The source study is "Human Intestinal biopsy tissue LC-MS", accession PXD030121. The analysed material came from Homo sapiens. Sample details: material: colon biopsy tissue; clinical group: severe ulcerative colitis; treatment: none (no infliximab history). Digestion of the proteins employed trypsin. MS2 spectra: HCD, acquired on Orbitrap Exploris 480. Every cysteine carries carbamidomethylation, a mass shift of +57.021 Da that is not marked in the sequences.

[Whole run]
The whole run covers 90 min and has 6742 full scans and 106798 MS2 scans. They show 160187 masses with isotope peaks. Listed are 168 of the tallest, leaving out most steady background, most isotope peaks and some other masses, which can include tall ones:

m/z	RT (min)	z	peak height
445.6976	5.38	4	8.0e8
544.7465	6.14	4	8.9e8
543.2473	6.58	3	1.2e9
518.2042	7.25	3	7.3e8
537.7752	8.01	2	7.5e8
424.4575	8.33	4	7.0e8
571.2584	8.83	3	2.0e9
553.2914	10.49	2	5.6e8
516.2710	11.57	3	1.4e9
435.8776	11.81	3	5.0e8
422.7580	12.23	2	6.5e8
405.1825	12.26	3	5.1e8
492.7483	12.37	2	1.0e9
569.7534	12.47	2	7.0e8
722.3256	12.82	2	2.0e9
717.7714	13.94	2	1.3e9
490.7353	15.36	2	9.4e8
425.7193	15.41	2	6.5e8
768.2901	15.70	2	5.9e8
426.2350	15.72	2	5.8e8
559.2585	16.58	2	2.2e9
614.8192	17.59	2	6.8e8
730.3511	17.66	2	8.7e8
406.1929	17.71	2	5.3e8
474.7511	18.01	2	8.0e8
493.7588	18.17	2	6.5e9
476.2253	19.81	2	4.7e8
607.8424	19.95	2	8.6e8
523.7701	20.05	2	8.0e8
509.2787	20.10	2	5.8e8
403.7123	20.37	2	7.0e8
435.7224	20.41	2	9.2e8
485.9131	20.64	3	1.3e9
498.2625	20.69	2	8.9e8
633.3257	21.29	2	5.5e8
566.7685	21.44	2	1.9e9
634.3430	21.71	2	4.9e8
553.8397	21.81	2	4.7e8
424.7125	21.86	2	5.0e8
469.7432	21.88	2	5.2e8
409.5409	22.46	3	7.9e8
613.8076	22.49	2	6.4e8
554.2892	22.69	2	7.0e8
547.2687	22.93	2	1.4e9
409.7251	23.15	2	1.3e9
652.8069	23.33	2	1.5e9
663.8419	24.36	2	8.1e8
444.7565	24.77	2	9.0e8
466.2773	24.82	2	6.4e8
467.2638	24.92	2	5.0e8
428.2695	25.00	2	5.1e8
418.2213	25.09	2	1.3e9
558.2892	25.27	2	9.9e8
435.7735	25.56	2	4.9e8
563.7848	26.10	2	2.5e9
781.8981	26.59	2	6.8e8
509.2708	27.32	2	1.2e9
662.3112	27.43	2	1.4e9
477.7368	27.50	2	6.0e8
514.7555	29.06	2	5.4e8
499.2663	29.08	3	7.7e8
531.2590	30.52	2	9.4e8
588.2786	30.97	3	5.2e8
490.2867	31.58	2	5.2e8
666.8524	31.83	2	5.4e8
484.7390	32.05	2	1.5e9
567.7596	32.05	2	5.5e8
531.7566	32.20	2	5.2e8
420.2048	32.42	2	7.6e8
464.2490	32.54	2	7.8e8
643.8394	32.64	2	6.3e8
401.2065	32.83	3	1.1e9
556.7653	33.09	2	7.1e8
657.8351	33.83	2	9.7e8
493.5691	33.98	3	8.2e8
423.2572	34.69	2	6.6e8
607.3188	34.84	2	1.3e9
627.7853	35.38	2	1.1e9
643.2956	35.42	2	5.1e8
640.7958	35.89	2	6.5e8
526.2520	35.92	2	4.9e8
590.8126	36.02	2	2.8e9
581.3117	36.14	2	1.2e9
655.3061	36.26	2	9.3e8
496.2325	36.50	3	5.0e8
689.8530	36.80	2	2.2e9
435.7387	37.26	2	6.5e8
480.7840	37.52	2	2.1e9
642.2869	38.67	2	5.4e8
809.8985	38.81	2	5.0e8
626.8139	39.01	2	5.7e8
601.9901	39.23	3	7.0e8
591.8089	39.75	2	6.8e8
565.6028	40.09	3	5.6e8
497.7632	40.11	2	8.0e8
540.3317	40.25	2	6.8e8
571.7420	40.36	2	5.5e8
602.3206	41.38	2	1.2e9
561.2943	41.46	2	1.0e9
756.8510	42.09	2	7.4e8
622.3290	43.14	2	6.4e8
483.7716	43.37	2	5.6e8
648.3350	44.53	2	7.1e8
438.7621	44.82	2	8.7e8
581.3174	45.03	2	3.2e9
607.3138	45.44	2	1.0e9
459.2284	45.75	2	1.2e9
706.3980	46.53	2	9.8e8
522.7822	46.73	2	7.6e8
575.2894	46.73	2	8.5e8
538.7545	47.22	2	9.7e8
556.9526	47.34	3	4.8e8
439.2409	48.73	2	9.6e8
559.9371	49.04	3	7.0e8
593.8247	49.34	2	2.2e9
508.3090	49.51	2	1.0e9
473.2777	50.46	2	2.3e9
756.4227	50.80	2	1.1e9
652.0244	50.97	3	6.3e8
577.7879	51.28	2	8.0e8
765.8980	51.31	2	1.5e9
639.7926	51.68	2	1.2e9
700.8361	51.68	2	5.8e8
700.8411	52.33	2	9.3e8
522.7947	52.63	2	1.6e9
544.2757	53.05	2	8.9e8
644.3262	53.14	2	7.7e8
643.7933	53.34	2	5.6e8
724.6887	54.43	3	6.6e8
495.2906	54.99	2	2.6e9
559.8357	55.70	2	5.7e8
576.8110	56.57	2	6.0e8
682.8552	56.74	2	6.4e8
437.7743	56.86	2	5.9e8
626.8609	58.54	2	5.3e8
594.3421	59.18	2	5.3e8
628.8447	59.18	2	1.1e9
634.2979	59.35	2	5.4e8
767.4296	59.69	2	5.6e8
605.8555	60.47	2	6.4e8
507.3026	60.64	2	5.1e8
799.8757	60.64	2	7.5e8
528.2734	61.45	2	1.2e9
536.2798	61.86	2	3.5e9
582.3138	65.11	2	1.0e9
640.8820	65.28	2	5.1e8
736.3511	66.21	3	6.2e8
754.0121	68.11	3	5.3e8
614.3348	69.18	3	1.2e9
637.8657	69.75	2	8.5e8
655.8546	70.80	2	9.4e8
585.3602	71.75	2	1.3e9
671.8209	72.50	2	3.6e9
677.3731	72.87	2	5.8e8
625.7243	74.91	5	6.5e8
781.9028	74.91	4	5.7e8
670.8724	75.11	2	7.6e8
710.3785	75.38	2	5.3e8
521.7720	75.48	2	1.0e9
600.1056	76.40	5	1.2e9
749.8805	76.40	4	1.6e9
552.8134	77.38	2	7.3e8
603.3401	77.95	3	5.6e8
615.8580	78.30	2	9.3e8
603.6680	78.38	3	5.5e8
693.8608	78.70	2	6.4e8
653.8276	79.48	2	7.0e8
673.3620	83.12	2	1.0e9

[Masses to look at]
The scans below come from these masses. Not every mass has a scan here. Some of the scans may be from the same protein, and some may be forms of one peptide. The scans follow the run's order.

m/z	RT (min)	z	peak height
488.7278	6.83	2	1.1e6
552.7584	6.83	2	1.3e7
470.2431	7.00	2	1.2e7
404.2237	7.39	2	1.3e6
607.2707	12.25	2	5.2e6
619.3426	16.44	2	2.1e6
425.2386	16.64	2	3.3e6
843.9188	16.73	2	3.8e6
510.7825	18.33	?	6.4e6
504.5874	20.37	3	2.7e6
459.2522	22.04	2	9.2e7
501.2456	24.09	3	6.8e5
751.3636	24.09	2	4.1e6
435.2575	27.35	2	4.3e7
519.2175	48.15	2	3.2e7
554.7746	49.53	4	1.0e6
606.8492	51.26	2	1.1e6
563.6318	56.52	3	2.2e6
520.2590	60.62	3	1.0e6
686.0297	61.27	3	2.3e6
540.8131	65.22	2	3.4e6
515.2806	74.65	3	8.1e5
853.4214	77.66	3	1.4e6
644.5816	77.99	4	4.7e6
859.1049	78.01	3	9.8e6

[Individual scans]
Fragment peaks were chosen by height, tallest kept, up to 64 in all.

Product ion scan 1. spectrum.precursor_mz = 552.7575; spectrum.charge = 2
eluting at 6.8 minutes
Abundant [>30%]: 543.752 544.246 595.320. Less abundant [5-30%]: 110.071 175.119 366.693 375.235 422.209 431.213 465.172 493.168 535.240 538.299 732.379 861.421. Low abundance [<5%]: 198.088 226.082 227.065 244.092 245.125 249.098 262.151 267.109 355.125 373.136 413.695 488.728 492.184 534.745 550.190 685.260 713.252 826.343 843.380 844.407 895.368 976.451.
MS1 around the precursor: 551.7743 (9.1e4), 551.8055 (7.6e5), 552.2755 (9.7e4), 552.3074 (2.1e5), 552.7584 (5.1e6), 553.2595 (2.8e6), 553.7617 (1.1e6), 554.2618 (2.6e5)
Interpreted peaks:
175.119: y1 +R
262.151: y2 +S
375.235: y3 +I
538.299: y4 +Y
595.320: y5 +G
732.379: y6 +H
366.693: y6²⁺
861.421: y7 +E
431.213: y7²⁺
976.451: y8 +D
488.728: y8²⁺
244.092: b2 +QD
373.136: b3 +E
245.125: y2-NH3
422.209: y7-H2O²⁺
226.082: b2-H2O
227.065: b2-NH3
355.125: b3-H2O
492.184: b4-H2O
493.168: b4-NH3
550.190: b5-NH3
713.252: b6-NH3
826.343: b7-NH3
543.752: precursor-H2O²⁺
544.246: precursor-NH3²⁺
249.098: int EH-H2O
267.109: int EH
110.071: Imm-H
Peptide: QDEHGYISR
ID confidence: 99%
From: Heat shock protein beta-1 (HSPB1, P04792)

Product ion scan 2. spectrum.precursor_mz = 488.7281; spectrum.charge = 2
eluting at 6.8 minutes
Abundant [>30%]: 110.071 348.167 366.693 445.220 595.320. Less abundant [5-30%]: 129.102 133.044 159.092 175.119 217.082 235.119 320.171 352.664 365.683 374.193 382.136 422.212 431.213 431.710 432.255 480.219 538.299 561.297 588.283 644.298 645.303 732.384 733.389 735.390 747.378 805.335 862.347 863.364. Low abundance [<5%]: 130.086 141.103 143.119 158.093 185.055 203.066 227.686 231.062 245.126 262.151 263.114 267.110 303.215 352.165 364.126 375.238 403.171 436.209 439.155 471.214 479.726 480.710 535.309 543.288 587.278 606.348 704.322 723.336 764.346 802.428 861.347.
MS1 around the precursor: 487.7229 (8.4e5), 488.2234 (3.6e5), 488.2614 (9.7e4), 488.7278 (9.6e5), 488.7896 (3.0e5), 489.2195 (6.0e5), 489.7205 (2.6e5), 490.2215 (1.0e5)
Compared with scan 1, the neutral mass is about 128.06 Da lighter. The two peak together, so the shorter may have broken off the longer in the ion source. Shared peaks include scan 1's y1, y2, y3, y4, y5, y6, y6²⁺ and y7²⁺.
Interpreted peaks:
175.119: y1 +R
262.151: y2 +S
375.238: y3 +I
538.299: y4 +Y
595.320: y5 +G
732.384: y6 +H
366.693: y6²⁺
431.213: y7²⁺ +E
382.136: b3 +DEH
439.155: b4 +G
158.093: y1-NH3
245.126: y2-NH3
422.212: y7-H2O²⁺
364.126: b3-H2O
217.082: a2
479.726: precursor-H2O²⁺
480.219: precursor-NH3²⁺
110.071: Imm-H
Peptide: DEHGYISR
ID confidence: 99%
From: Heat shock protein beta-1 (HSPB1, P04792)

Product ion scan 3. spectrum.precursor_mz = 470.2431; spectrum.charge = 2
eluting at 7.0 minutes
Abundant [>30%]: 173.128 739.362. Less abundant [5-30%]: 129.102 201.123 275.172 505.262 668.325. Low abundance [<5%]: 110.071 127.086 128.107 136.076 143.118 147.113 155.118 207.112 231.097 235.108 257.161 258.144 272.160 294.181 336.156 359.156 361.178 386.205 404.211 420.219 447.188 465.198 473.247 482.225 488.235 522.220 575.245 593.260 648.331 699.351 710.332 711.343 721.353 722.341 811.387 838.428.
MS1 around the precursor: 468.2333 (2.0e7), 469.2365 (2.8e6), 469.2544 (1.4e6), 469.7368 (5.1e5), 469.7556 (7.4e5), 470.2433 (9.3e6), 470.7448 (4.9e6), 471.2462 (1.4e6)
Interpreted peaks:
147.113: y1 +K
275.172: y2 +Q
404.211: y3 +E
505.262: y4 +T
668.325: y5 +Y
739.362: y6 +A
838.428: y7 +V
201.123: b2 +TV
272.160: b3 +A
129.102: y1-H2O
257.161: y2-H2O
258.144: y2-NH3
386.205: y3-H2O
488.235: y4-NH3
721.353: y6-H2O
722.341: y6-NH3
361.178: y6-H2O²⁺
173.128: a2
207.112: int AY-CO
231.097: int TE
235.108: int AY
336.156: int AYT
359.156: int TEQ
465.198: int AYTE
522.220: int YTEQ
136.076: Imm-Y
Peptide: TVAYTEQK
ID confidence: 99%
From: Protein disulfide-isomerase A3 (PDIA3, P30101)

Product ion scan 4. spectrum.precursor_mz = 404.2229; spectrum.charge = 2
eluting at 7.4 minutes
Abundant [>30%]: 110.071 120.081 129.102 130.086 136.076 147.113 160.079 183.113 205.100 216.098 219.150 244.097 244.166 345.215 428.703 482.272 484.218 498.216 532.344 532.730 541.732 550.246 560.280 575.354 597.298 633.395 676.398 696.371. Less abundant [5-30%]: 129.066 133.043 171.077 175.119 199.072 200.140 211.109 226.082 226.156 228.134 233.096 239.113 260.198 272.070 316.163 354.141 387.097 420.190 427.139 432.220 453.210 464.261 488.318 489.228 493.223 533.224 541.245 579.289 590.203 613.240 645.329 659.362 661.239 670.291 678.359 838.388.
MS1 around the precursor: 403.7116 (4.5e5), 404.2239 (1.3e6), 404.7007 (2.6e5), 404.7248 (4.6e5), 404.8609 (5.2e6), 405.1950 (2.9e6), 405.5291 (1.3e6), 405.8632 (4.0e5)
Interpreted peaks:
147.113: y1 +K
260.198: y2 +I
488.318: y4 +GK[+43.0058]
575.354: y5 +S
676.398: y6 +T
233.096: b2 +MT
129.102: y1-H2O
130.086: y1-NH3
205.100: a2
Peptide: MTSGK[+43.0058]IK
ID confidence: 90%
From: Protein disulfide-isomerase A3 (PDIA3, P30101)

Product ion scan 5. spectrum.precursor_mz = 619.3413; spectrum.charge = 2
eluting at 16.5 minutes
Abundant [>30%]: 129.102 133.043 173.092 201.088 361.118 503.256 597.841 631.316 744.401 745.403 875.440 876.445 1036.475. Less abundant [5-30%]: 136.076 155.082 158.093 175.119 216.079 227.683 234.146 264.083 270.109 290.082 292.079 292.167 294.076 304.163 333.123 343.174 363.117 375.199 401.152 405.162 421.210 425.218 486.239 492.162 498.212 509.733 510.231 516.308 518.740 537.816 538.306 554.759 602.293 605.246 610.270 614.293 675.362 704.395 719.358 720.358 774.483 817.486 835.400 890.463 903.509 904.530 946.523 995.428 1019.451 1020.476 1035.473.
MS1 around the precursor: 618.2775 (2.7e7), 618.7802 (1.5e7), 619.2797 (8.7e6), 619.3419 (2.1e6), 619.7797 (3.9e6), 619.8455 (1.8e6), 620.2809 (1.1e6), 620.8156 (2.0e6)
Interpreted peaks:
234.146: y2 +SK
704.395: y6
817.486: y7 +L
946.523: y8 +E
537.816: y9²⁺ +K
292.167: b2 +YK
421.210: b3 +E
720.358: b6 +LGE
129.102: y1-H2O
136.076: Imm-Y
Peptide: YKELGEK[+43.0058]LSK
ID confidence: 40%
From: Protein disulfide-isomerase A3 (PDIA3, P30101), if the peptide is right

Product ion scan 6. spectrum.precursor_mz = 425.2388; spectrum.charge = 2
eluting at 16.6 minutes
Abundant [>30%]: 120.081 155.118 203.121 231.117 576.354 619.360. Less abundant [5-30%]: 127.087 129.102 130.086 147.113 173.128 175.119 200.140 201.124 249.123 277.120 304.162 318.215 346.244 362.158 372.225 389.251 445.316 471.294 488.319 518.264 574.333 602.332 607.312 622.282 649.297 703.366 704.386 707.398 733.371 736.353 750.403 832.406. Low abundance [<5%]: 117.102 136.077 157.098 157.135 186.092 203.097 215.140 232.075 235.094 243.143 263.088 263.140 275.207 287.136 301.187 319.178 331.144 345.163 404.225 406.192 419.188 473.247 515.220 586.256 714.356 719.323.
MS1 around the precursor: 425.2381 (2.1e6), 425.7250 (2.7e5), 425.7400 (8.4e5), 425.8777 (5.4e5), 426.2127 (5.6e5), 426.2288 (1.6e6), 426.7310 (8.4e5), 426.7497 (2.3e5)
Interpreted peaks:
147.113: y1 +K
318.215: y2 +K[+43.0058]
389.251: y3 +A
488.319: y4 +V
619.360: y5 +M
750.403: y6 +M
231.117: b2 +VM
362.158: b3 +M
703.366: b6 +VAK[+43.0058]
129.102: y1-H2O
130.086: y1-NH3
301.187: y2-NH3
372.225: y3-NH3
471.294: y4-NH3
602.332: y5-NH3
733.371: y6-NH3
203.121: a2
235.094: int MM-CO
243.143: int AK[+43.0058]
263.088: int MM
Peptide: VMMVAK[+43.0058]K
ID confidence: 90%
From: Protein disulfide-isomerase A3 (PDIA3, P30101)

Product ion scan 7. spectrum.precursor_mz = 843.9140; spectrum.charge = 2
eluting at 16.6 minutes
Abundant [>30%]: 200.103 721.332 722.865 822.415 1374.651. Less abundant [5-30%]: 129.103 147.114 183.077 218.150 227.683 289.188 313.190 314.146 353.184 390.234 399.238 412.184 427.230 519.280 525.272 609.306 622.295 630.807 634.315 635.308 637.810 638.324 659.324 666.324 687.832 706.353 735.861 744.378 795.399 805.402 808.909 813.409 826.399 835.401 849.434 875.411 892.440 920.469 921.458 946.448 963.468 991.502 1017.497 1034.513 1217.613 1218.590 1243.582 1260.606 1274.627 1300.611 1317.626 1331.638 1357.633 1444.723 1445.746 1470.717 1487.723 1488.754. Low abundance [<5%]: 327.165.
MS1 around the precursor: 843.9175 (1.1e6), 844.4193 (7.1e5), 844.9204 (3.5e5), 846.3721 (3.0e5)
Interpreted peaks:
147.114: y1 +K
218.150: y2 +A
289.188: y3 +A
390.234: y4 +T
519.280: y5 +E
634.315: y6 +D
721.332: y7 +S
892.440: y8 +K[+43.0058]
963.468: y9 +A
1034.513: y10 +A
1260.606: y12 +PE
630.807: y12²⁺
1317.626: y13 +G
659.324: y13²⁺
1374.651: y14 +G
687.832: y14²⁺
1487.723: y15 +L
744.378: y15²⁺
200.103: b2 +AQ
313.190: b3 +L
427.230: b5 +GG
795.399: b9
129.103: y1-H2O
875.411: y8-NH3
946.448: y9-NH3
1017.497: y10-NH3
1243.582: y12-NH3
622.295: y12-NH3²⁺
1300.611: y13-NH3
1357.633: y14-NH3
1470.717: y15-NH3
735.861: y15-NH3²⁺
183.077: b2-NH3
353.184: b4-NH3
635.308: b7-H2O
706.353: b8-H2O
399.238: a5
835.401: precursor-NH3²⁺
Peptide: AQLGGPEAAK[+43.0058]SDETAAK
ID confidence: 90%
From: Heat shock protein beta-1 (HSPB1, P04792)

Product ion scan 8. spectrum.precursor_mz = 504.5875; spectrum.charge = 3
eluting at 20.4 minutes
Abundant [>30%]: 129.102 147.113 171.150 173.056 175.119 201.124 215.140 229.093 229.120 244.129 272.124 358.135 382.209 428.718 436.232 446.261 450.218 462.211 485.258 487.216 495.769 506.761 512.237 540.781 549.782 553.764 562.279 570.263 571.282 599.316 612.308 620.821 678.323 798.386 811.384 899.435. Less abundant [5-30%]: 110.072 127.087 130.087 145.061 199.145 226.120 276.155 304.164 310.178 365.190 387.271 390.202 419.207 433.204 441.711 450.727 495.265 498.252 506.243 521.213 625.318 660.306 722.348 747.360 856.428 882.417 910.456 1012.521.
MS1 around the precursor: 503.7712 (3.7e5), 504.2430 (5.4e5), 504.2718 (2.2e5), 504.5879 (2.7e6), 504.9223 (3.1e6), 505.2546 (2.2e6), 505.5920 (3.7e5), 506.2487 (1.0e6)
Interpreted peaks:
175.119: y1 +R
304.164: y2 +E
433.204: y3 +E
570.263: y4 +H
798.386: y6 +GK[+43.0058]
899.435: y7 +T
450.218: y7²⁺
1012.521: y8 +I
506.761: y8²⁺
571.282: y9²⁺ +E
620.821: y10²⁺ +V
173.056: b2 +DG
272.124: b3 +V
882.417: y7-NH3
441.711: y7-NH3²⁺
498.252: y8-NH3²⁺
562.279: y9-H2O²⁺
612.308: y10-NH3²⁺
660.306: b12-H2O²⁺
145.061: a2
244.129: a3
110.072: Imm-H
Peptide: DGVVEITGK[+43.0058]HEER
ID confidence: 85%
From: Heat shock protein beta-1 (HSPB1, P04792)

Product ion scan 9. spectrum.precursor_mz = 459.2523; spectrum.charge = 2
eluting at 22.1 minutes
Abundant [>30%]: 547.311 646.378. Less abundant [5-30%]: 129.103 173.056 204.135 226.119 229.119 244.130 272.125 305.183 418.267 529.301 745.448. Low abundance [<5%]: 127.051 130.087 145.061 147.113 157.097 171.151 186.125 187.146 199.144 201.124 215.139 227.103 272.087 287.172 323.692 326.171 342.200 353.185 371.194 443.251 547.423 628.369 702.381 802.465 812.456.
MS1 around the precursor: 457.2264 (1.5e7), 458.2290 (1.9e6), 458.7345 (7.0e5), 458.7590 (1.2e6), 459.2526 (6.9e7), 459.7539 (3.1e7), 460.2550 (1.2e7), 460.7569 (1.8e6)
Compared with scan 8, this peptide measures about 594.25 Da lighter. Recurring here: scan 8's b2 and b3. Shifted by that mass, divided by the ion's charge: scan 8's y6 to 204.135 (y2 here), y7 to 305.183 (y3 here), y8 to 418.267 (y4 here), y10²⁺ to 323.692 (y6²⁺ here).
Interpreted peaks:
147.113: y1 +K
204.135: y2 +G
305.183: y3 +T
418.267: y4 +I
547.311: y5 +E
646.378: y6 +V
323.692: y6²⁺
745.448: y7 +V
802.465: y8 +G
173.056: b2 +DG
272.125: b3 +V
371.194: b4 +V
129.103: y1-H2O
130.087: y1-NH3
186.125: y2-H2O
287.172: y3-H2O
201.124: y4-NH3²⁺
529.301: y5-H2O
628.369: y6-H2O
353.185: b4-H2O
145.061: a2
244.130: a3
157.097: int GV
171.151: int VV-CO
187.146: int IT-CO
199.144: int VV
215.139: int IT
229.119: int VE
443.251: int VEIT
Peptide: DGVVEITGK
ID confidence: 99%
From: Heat shock protein beta-1 (HSPB1, P04792)

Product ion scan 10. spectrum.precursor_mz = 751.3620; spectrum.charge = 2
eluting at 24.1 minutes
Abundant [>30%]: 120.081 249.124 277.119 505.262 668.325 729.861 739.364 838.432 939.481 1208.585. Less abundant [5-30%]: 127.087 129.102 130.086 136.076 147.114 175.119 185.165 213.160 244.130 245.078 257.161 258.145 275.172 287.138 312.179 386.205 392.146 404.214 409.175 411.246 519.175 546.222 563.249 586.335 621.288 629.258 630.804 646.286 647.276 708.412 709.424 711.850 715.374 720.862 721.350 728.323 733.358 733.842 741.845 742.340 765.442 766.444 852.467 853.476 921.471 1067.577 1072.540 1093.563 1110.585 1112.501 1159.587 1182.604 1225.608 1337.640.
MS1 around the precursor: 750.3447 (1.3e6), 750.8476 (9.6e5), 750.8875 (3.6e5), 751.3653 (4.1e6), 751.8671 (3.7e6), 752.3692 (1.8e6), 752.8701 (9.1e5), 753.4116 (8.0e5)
Against scan 3, this peptide measures about 562.24 Da heavier. The peaks in common include that scan's y1, y2, y3, y4, y5, y6 and y7.
Interpreted peaks:
147.114: y1 +K
275.172: y2 +Q
404.214: y3 +E
505.262: y4 +T
668.325: y5 +Y
739.364: y6 +A
838.432: y7 +V
939.481: y8 +T
1110.585: y9 +K[+43.0058]
1225.608: y10 +D
277.119: b2 +FE
392.146: b3 +D
563.249: b4 +K[+43.0058]
129.102: y1-H2O
130.086: y1-NH3
257.161: y2-H2O
258.145: y2-NH3
386.205: y3-H2O
721.350: y6-H2O
921.471: y8-H2O
1093.563: y9-NH3
1208.585: y10-NH3
546.222: b4-NH3
646.286: b5-H2O
249.124: a2
245.078: int ED
287.138: int DK[+43.0058]
120.081: Imm-F
136.076: Imm-Y
Peptide: FEDK[+43.0058]TVAYTEQK
ID confidence: 90%
From: Protein disulfide-isomerase A3 (PDIA3, P30101)

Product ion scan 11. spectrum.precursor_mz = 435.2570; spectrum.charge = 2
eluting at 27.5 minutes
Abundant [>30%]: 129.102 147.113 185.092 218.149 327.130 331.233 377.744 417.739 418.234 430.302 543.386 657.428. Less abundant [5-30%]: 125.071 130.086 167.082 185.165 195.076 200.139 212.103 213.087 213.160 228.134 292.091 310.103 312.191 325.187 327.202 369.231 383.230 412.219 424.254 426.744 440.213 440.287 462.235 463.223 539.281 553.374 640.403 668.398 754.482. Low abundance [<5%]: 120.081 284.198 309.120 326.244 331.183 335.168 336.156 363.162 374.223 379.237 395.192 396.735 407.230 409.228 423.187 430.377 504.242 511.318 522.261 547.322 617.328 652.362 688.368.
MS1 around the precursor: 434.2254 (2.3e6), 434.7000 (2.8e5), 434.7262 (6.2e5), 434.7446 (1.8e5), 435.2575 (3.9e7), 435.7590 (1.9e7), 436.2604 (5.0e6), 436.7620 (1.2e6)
Interpreted peaks:
147.113: y1 +K
218.149: y2 +A
331.233: y3 +I
430.302: y4 +V
543.386: y5 +I
657.428: y6 +N
754.482: y7 +P
377.744: y7²⁺
213.087: b2 +DP
327.130: b3 +N
440.213: b4 +I
539.281: b5 +V
652.362: b6 +I
129.102: y1-H2O
130.086: y1-NH3
200.139: y2-H2O
640.403: y6-NH3
369.231: y7-NH3²⁺
195.076: b2-H2O
309.120: b3-H2O
310.103: b3-NH3
423.187: b4-NH3
185.092: a2
412.219: a4
426.744: precursor-NH3²⁺
185.165: int IV-CO
212.103: int PN
213.160: int IV
228.134: int NI
284.198: int VIA
325.187: int PNI
326.244: int IVI
327.202: int NIV
424.254: int PNIV
440.287: int NIVI
Peptide: DPNIVIAK
ID confidence: 99%
From: Protein disulfide-isomerase A3 (PDIA3, P30101)

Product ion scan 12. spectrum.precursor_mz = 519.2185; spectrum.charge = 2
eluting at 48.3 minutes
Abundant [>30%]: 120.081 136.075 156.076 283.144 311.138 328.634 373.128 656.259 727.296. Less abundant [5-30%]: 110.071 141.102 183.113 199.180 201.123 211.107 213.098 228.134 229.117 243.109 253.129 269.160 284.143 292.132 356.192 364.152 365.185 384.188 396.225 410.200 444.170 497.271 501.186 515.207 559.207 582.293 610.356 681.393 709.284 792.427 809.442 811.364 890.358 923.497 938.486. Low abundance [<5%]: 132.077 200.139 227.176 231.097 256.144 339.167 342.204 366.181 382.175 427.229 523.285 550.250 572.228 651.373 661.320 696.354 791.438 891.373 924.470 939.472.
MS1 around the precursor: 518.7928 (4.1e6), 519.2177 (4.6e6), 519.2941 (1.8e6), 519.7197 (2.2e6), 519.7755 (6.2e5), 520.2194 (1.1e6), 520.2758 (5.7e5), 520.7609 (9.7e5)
Interpreted peaks:
156.076: y1 +H
213.098: y2 +G
373.128: y3 +C
559.207: y4 +W
656.259: y5 +P
328.634: y5²⁺
727.296: y6 +A
364.152: y6²⁺
890.358: y7 +Y
311.138: b2 +FY
382.175: b3 +A
283.144: a2
444.170: int PWC
515.207: int APWC
110.071: Imm-H
120.081: Imm-F
136.075: Imm-Y
Peptide: FYAPWCGH
ID confidence: 99%
From: Protein disulfide-isomerase A3 (PDIA3, P30101) (or a close relative)

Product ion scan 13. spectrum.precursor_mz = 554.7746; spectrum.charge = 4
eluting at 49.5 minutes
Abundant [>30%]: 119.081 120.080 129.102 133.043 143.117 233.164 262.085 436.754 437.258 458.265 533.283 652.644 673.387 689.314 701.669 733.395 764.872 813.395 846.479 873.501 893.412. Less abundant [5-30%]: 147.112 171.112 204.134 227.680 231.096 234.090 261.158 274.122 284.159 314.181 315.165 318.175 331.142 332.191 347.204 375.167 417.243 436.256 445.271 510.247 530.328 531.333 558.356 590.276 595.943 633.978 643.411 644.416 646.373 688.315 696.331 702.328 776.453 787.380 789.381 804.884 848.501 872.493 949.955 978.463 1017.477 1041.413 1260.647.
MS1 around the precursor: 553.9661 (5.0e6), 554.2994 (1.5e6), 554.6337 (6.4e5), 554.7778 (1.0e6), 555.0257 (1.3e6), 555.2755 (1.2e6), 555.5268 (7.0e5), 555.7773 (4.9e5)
Interpreted peaks:
147.112: y1 +K
204.134: y2 +G
332.191: y3 +Q
445.271: y4 +I
558.356: y5 +L
673.387: y6 +D
458.265: y8²⁺ +NK
1260.647: y11 +TED
696.331: y12²⁺ +M
764.872: y13²⁺ +H
510.247: y13³⁺
813.395: y14²⁺ +P
893.412: y15²⁺ +C
595.943: y15³⁺
949.955: y16²⁺ +I
978.463: y17²⁺ +G
652.644: y17³⁺
701.669: y18³⁺ +F
261.158: b2 +IF
318.175: b3 +G
129.102: y1-H2O
314.181: y3-H2O
315.165: y3-NH3
804.884: y14-NH3²⁺
233.164: a2
331.142: int GIC
120.080: Imm-F
133.043: Imm-C(cam)
Peptide: IFGICPHMTEDNKDLIQGK
ID confidence: 99%
From: Protein disulfide-isomerase A3 (PDIA3, P30101)

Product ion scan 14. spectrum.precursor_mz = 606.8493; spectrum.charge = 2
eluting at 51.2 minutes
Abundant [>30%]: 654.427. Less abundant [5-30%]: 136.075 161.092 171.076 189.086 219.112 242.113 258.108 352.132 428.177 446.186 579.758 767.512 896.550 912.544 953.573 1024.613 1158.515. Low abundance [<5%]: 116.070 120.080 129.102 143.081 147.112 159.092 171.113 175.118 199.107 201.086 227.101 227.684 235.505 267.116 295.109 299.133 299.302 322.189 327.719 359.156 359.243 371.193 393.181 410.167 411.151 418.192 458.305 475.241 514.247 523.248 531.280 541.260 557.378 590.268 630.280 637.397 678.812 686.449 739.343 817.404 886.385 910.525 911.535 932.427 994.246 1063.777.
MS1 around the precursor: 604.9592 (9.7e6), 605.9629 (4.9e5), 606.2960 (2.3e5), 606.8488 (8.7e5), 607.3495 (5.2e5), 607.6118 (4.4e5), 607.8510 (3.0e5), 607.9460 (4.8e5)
Interpreted peaks:
175.118: y1 +R
359.243: y3 +AI
458.305: y4 +V
557.378: y5 +V
654.427: y6 +P
327.719: y6²⁺
767.512: y7 +I
896.550: y8 +E
953.573: y9 +G
1024.613: y10 +A
189.086: b2 +ST
446.186: b5 +AGE
637.397: y6-NH3
171.076: b2-H2O
242.113: b3-H2O
299.133: b4-H2O
428.177: b5-H2O
541.260: b6-H2O
161.092: a2
418.192: a5
171.113: int VA
258.108: int AGE
359.156: int TAGE
371.193: int AGEI
Peptide: STAGEIPVVAIR
ID confidence: 99%
From: Protein disulfide-isomerase A3 (PDIA3, P30101)

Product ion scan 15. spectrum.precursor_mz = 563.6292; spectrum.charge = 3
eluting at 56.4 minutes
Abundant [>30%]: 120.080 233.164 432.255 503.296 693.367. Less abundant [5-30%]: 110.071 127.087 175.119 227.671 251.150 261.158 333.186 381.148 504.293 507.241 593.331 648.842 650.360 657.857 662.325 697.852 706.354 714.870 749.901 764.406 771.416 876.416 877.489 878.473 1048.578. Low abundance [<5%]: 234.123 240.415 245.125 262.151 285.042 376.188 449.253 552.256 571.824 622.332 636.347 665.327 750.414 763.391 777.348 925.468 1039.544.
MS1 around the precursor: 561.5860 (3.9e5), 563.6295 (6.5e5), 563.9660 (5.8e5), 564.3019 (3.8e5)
Interpreted peaks:
175.119: y1 +R
262.151: y2 +S
333.186: y3 +A
432.255: y4 +V
503.296: y5 +A
650.360: y6 +F
764.406: y7 +N
877.489: y8 +L
1048.578: y9 +K[+43.0058]
593.331: y10²⁺ +H
714.870: y13²⁺ +DAG
771.416: y14²⁺ +L
261.158: b2 +FL
376.188: b3 +D
1039.544: b9
245.125: y2-NH3
648.842: y12-NH3²⁺
706.354: y13-NH3²⁺
233.164: a2
110.071: Imm-H
120.080: Imm-F
Peptide: FLDAGHK[+43.0058]LNFAVASR
ID confidence: 90%
From: Protein disulfide-isomerase A3 (PDIA3, P30101)

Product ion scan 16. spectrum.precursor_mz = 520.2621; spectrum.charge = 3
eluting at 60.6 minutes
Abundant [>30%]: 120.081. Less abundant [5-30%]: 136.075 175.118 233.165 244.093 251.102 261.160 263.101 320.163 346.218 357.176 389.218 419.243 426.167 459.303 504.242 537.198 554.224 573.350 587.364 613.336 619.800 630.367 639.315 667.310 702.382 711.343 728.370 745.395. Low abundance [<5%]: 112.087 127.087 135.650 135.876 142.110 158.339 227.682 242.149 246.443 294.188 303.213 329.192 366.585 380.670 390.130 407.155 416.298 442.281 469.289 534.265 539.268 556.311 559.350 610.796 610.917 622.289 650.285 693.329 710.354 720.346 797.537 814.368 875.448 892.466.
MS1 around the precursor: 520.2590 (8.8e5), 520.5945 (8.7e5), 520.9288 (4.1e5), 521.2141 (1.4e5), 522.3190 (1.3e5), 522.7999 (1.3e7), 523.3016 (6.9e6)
Interpreted peaks:
175.118: y1 +R
346.218: y2 +K[+43.0058]
459.303: y3 +L
573.350: y4 +N
630.367: y5 +G
745.395: y6 +D
892.466: y7 +F
261.160: b2 +FL
389.218: b3 +Q
504.242: b4 +D
667.310: b5 +Y
814.368: b6 +F
329.192: y2-NH3
442.281: y3-NH3
556.311: y4-NH3
613.336: y5-NH3
728.370: y6-NH3
875.448: y7-NH3
650.285: b5-NH3
233.165: a2
639.315: a5
242.149: int LQ
244.093: int QD
263.101: int FD
357.176: int LQD
407.155: int QDY
426.167: int DYF
554.224: int QDYF
112.087: Imm-R-NH3
120.081: Imm-F
136.075: Imm-Y
Peptide: FLQDYFDGNLK[+43.0058]R
ID confidence: 90%
From: Protein disulfide-isomerase A3 (PDIA3, P30101)

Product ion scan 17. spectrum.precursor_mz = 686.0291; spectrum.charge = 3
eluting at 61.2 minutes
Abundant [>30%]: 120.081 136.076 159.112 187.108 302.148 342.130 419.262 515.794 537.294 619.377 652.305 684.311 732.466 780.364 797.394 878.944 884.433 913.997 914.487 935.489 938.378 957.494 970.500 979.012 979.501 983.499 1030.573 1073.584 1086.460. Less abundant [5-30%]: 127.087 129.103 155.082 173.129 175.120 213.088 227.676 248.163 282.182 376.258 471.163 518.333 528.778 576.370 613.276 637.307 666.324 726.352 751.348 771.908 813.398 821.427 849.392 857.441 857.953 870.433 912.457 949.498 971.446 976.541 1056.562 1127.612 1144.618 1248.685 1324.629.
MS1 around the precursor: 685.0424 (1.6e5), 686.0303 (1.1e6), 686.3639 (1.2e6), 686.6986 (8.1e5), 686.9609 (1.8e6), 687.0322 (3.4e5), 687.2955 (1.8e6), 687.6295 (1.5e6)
Interpreted peaks:
248.163: y2 +TK
419.262: y3 +K[+43.0058]
518.333: y4 +V
619.377: y5 +T
732.466: y6 +L
976.541: y8 +DE
1073.584: y9 +P
537.294: y9²⁺
1144.618: y10 +A
771.908: y13²⁺ +NHF
821.427: y14²⁺ +V
878.944: y15²⁺ +D
935.489: y16²⁺ +L
979.012: y17²⁺ +S
187.108: b2 +VS
912.457: b8
983.499: b9 +A
1324.629: b12 +PDE
129.103: y1-H2O
1056.562: y9-NH3
528.778: y9-NH3²⁺
1127.612: y10-NH3
870.433: y15-NH3²⁺
970.500: y17-NH3²⁺
282.182: b3-H2O
159.112: a2
213.088: int PD
342.130: int PDE
120.081: Imm-F
Peptide: VSLDVNHFAPDELTVK[+43.0058]TK
ID confidence: 90%
From: Heat shock protein beta-1 (HSPB1, P04792)

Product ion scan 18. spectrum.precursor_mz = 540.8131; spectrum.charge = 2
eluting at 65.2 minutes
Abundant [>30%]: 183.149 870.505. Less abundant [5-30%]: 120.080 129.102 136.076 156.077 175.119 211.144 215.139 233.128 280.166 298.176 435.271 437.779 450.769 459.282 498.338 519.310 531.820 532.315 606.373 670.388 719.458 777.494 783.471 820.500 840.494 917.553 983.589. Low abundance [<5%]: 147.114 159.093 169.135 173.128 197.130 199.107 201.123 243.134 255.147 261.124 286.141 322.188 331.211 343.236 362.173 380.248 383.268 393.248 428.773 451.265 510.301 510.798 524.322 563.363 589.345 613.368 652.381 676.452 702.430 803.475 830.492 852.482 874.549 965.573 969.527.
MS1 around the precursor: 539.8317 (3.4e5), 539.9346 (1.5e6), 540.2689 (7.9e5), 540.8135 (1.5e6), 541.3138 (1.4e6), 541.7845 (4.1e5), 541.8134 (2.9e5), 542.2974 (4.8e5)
Interpreted peaks:
175.119: y1 +R
322.188: y2 +F
435.271: y3 +I
606.373: y4 +K[+43.0058]
719.458: y5 +L
820.500: y6 +T
917.553: y7 +P
459.282: y7²⁺
261.124: b2 +YP
362.173: b3 +T
589.345: y4-NH3
702.430: y5-NH3
803.475: y6-NH3
450.769: y7-NH3²⁺
233.128: a2
120.080: Imm-F
136.076: Imm-Y
Peptide: YPTLK[+43.0058]IFR
ID confidence: 65%
Other possibilities: YPTLK[+43.0058]LFR, 20%
The sequence fits with Ile and with Leu.
From: Protein disulfide-isomerase A3 (PDIA3, P30101) (or a close relative)

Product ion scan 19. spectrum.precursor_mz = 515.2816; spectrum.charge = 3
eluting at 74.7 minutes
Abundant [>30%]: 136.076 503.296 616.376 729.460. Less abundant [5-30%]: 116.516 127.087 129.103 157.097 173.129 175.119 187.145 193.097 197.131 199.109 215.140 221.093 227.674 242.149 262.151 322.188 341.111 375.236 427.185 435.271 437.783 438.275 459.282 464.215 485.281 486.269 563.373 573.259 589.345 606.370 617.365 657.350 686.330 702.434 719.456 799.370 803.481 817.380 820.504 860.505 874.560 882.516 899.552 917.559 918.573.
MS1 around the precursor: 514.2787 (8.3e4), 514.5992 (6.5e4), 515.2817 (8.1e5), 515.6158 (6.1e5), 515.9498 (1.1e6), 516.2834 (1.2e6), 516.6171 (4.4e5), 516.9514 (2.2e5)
Interpreted peaks:
175.119: y1 +R
322.188: y2 +F
435.271: y3 +I
606.370: y4 +K[+43.0058]
719.456: y5 +L
820.504: y6 +T
917.559: y7 +P
459.282: y7²⁺
221.093: b2 +YG
464.215: b5 +VSG
589.345: y4-NH3
702.434: y5-NH3
803.481: y6-NH3
899.552: y7-H2O
193.097: a2
136.076: Imm-Y
Peptide: YGVSGYPTLK[+43.0058]IFR
ID confidence: 90%
From: Protein disulfide-isomerase A3 (PDIA3, P30101)

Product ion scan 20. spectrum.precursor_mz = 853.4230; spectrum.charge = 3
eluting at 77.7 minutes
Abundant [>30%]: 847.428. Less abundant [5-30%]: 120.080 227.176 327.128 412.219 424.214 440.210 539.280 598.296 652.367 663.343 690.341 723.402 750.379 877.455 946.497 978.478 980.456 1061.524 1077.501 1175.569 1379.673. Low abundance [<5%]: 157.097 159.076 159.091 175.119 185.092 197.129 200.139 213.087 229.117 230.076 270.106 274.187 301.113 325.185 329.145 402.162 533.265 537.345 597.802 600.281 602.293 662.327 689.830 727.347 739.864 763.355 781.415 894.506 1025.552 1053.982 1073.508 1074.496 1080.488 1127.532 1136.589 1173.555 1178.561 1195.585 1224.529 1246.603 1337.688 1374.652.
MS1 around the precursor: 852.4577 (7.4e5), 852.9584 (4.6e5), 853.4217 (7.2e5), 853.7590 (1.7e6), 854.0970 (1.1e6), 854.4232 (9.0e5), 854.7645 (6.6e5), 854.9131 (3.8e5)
Compared with scan 11, this peptide measures about 1688.75 Da heavier. The peaks in common include scan 11's b2, b3, b4, b5 and b6.
Interpreted peaks:
175.119: y1 +R
274.187: y2 +V
663.343: y5 +PYE
750.379: y6 +S
847.428: y7 +P
424.214: y7²⁺
946.497: y8 +V
1061.524: y9 +D
1175.569: y10 +N
1246.603: y11 +A
213.087: b2 +DP
327.128: b3 +N
440.210: b4 +I
539.280: b5 +V
652.367: b6 +I
723.402: b7 +A
894.506: b8 +K[+43.0058]
1025.552: b9 +M
597.802: b11-NH3²⁺
185.092: a2
412.219: a4
197.129: int VP
229.117: int EV
230.076: int ND
301.113: int AND
325.185: int PNI
329.145: int NDV
402.162: int TAND
Peptide: DPNIVIAK[+43.0058]MDATANDVPSPYEVR
ID confidence: 90%
From: Protein disulfide-isomerase A3 (PDIA3, P30101)

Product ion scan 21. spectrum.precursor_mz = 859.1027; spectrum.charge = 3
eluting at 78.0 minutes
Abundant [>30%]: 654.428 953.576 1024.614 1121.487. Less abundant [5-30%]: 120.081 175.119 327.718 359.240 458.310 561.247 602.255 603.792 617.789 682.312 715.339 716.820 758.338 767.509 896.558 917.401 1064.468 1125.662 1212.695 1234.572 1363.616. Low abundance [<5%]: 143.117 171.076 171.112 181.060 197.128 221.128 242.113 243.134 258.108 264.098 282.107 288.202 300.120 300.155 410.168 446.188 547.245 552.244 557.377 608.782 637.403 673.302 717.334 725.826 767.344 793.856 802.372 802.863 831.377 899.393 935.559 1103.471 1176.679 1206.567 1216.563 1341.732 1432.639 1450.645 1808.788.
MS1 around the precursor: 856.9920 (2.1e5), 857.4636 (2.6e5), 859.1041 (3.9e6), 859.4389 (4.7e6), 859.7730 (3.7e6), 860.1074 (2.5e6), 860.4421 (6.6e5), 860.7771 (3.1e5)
Against scan 14, this peptide measures about 1362.60 Da heavier. Recurring here: scan 14's y4, y5, y6, y6²⁺, y7, y8, y9 and y10. Moved by the same mass: that scan's b5 to 1808.788 (b17 here).
Interpreted peaks:
175.119: y1 +R
288.202: y2 +I
359.240: y3 +A
458.310: y4 +V
557.377: y5 +V
654.428: y6 +P
327.718: y6²⁺
767.509: y7 +I
896.558: y8 +E
953.576: y9 +G
1024.614: y10 +A
1125.662: y11 +T
1212.695: y12 +S
1341.732: y13 +E
602.255: b5
715.339: b6 +L
802.372: b7 +S
917.401: b8 +D
1064.468: b9 +F
1121.487: b10 +G
561.247: b10²⁺
1234.572: b11 +L
617.789: b11²⁺
1363.616: b12 +E
682.312: b12²⁺
1450.645: b13 +S
725.826: b13²⁺
1808.788: b17
637.403: y6-NH3
935.559: y9-H2O
899.393: b8-H2O
1103.471: b10-H2O
552.244: b10-H2O²⁺
1216.563: b11-H2O
608.782: b11-H2O²⁺
673.302: b12-H2O²⁺
1432.639: b13-H2O
716.820: b13-H2O²⁺
767.344: b14-H2O²⁺
802.863: b15-H2O²⁺
831.377: b16-H2O²⁺
221.128: a2
143.117: int GL-CO
171.112: int GL
197.128: int PV
243.134: int EL
258.108: int AGE
300.155: int GLE
120.081: Imm-F
Peptide: TFSHELSDFGLESTAGEIPVVAIR
ID confidence: 99%
From: Protein disulfide-isomerase A3 (PDIA3, P30101)

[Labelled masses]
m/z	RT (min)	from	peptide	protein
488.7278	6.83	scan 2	DEHGYISR	HSPB1
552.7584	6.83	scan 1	QDEHGYISR	HSPB1
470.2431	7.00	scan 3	TVAYTEQK	PDIA3
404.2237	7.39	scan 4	MTSGK[+43.0058]IK	PDIA3
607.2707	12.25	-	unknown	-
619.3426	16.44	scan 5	YKELGEK[+43.0058]LSK (only a guess)	PDIA3, if the peptide is right
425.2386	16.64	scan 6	VMMVAK[+43.0058]K	PDIA3
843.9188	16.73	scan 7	AQLGGPEAAK[+43.0058]SDETAAK	HSPB1
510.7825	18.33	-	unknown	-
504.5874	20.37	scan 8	DGVVEITGK[+43.0058]HEER	HSPB1
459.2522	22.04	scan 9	DGVVEITGK	HSPB1
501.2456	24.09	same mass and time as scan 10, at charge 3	FEDK[+43.0058]TVAYTEQK	PDIA3
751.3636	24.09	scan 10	FEDK[+43.0058]TVAYTEQK	PDIA3
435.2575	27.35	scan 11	DPNIVIAK	PDIA3
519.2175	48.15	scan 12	FYAPWCGH	PDIA3 (or a close relative)
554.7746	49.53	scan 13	IFGICPHMTEDNKDLIQGK	PDIA3
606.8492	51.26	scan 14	STAGEIPVVAIR	PDIA3
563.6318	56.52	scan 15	FLDAGHK[+43.0058]LNFAVASR	PDIA3
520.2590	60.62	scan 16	FLQDYFDGNLK[+43.0058]R	PDIA3
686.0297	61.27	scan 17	VSLDVNHFAPDELTVK[+43.0058]TK	HSPB1
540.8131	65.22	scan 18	YPTLK[+43.0058]IFR (I or L uncertain)	PDIA3 (or a close relative)
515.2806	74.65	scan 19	YGVSGYPTLK[+43.0058]IFR	PDIA3
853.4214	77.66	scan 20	DPNIVIAK[+43.0058]MDATANDVPSPYEVR	PDIA3
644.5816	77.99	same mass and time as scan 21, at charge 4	TFSHELSDFGLESTAGEIPVVAIR	PDIA3
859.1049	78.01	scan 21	TFSHELSDFGLESTAGEIPVVAIR	PDIA3

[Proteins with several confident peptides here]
- Scans 1, 2, 7, 8, 9 and 17: 6 peptides of Heat shock protein beta-1 (HSPB1, P04792). These scans cover residues 97-136 and 189-205 of its 205 residues.
- Scans 3, 4, 6, 10, 11, 12, 13, 14, 15, 16, 18, 19, 20 and 21: 14 peptides of Protein disulfide-isomerase A3 (PDIA3, P30101). These scans cover residues 95-107, 215-233, 240-258, 283-304, 306-329, 352-363, 401-408 and 426-448 of its 505 residues. 2 of the peptides could also come from a close relative. Scan 5 may belong here too.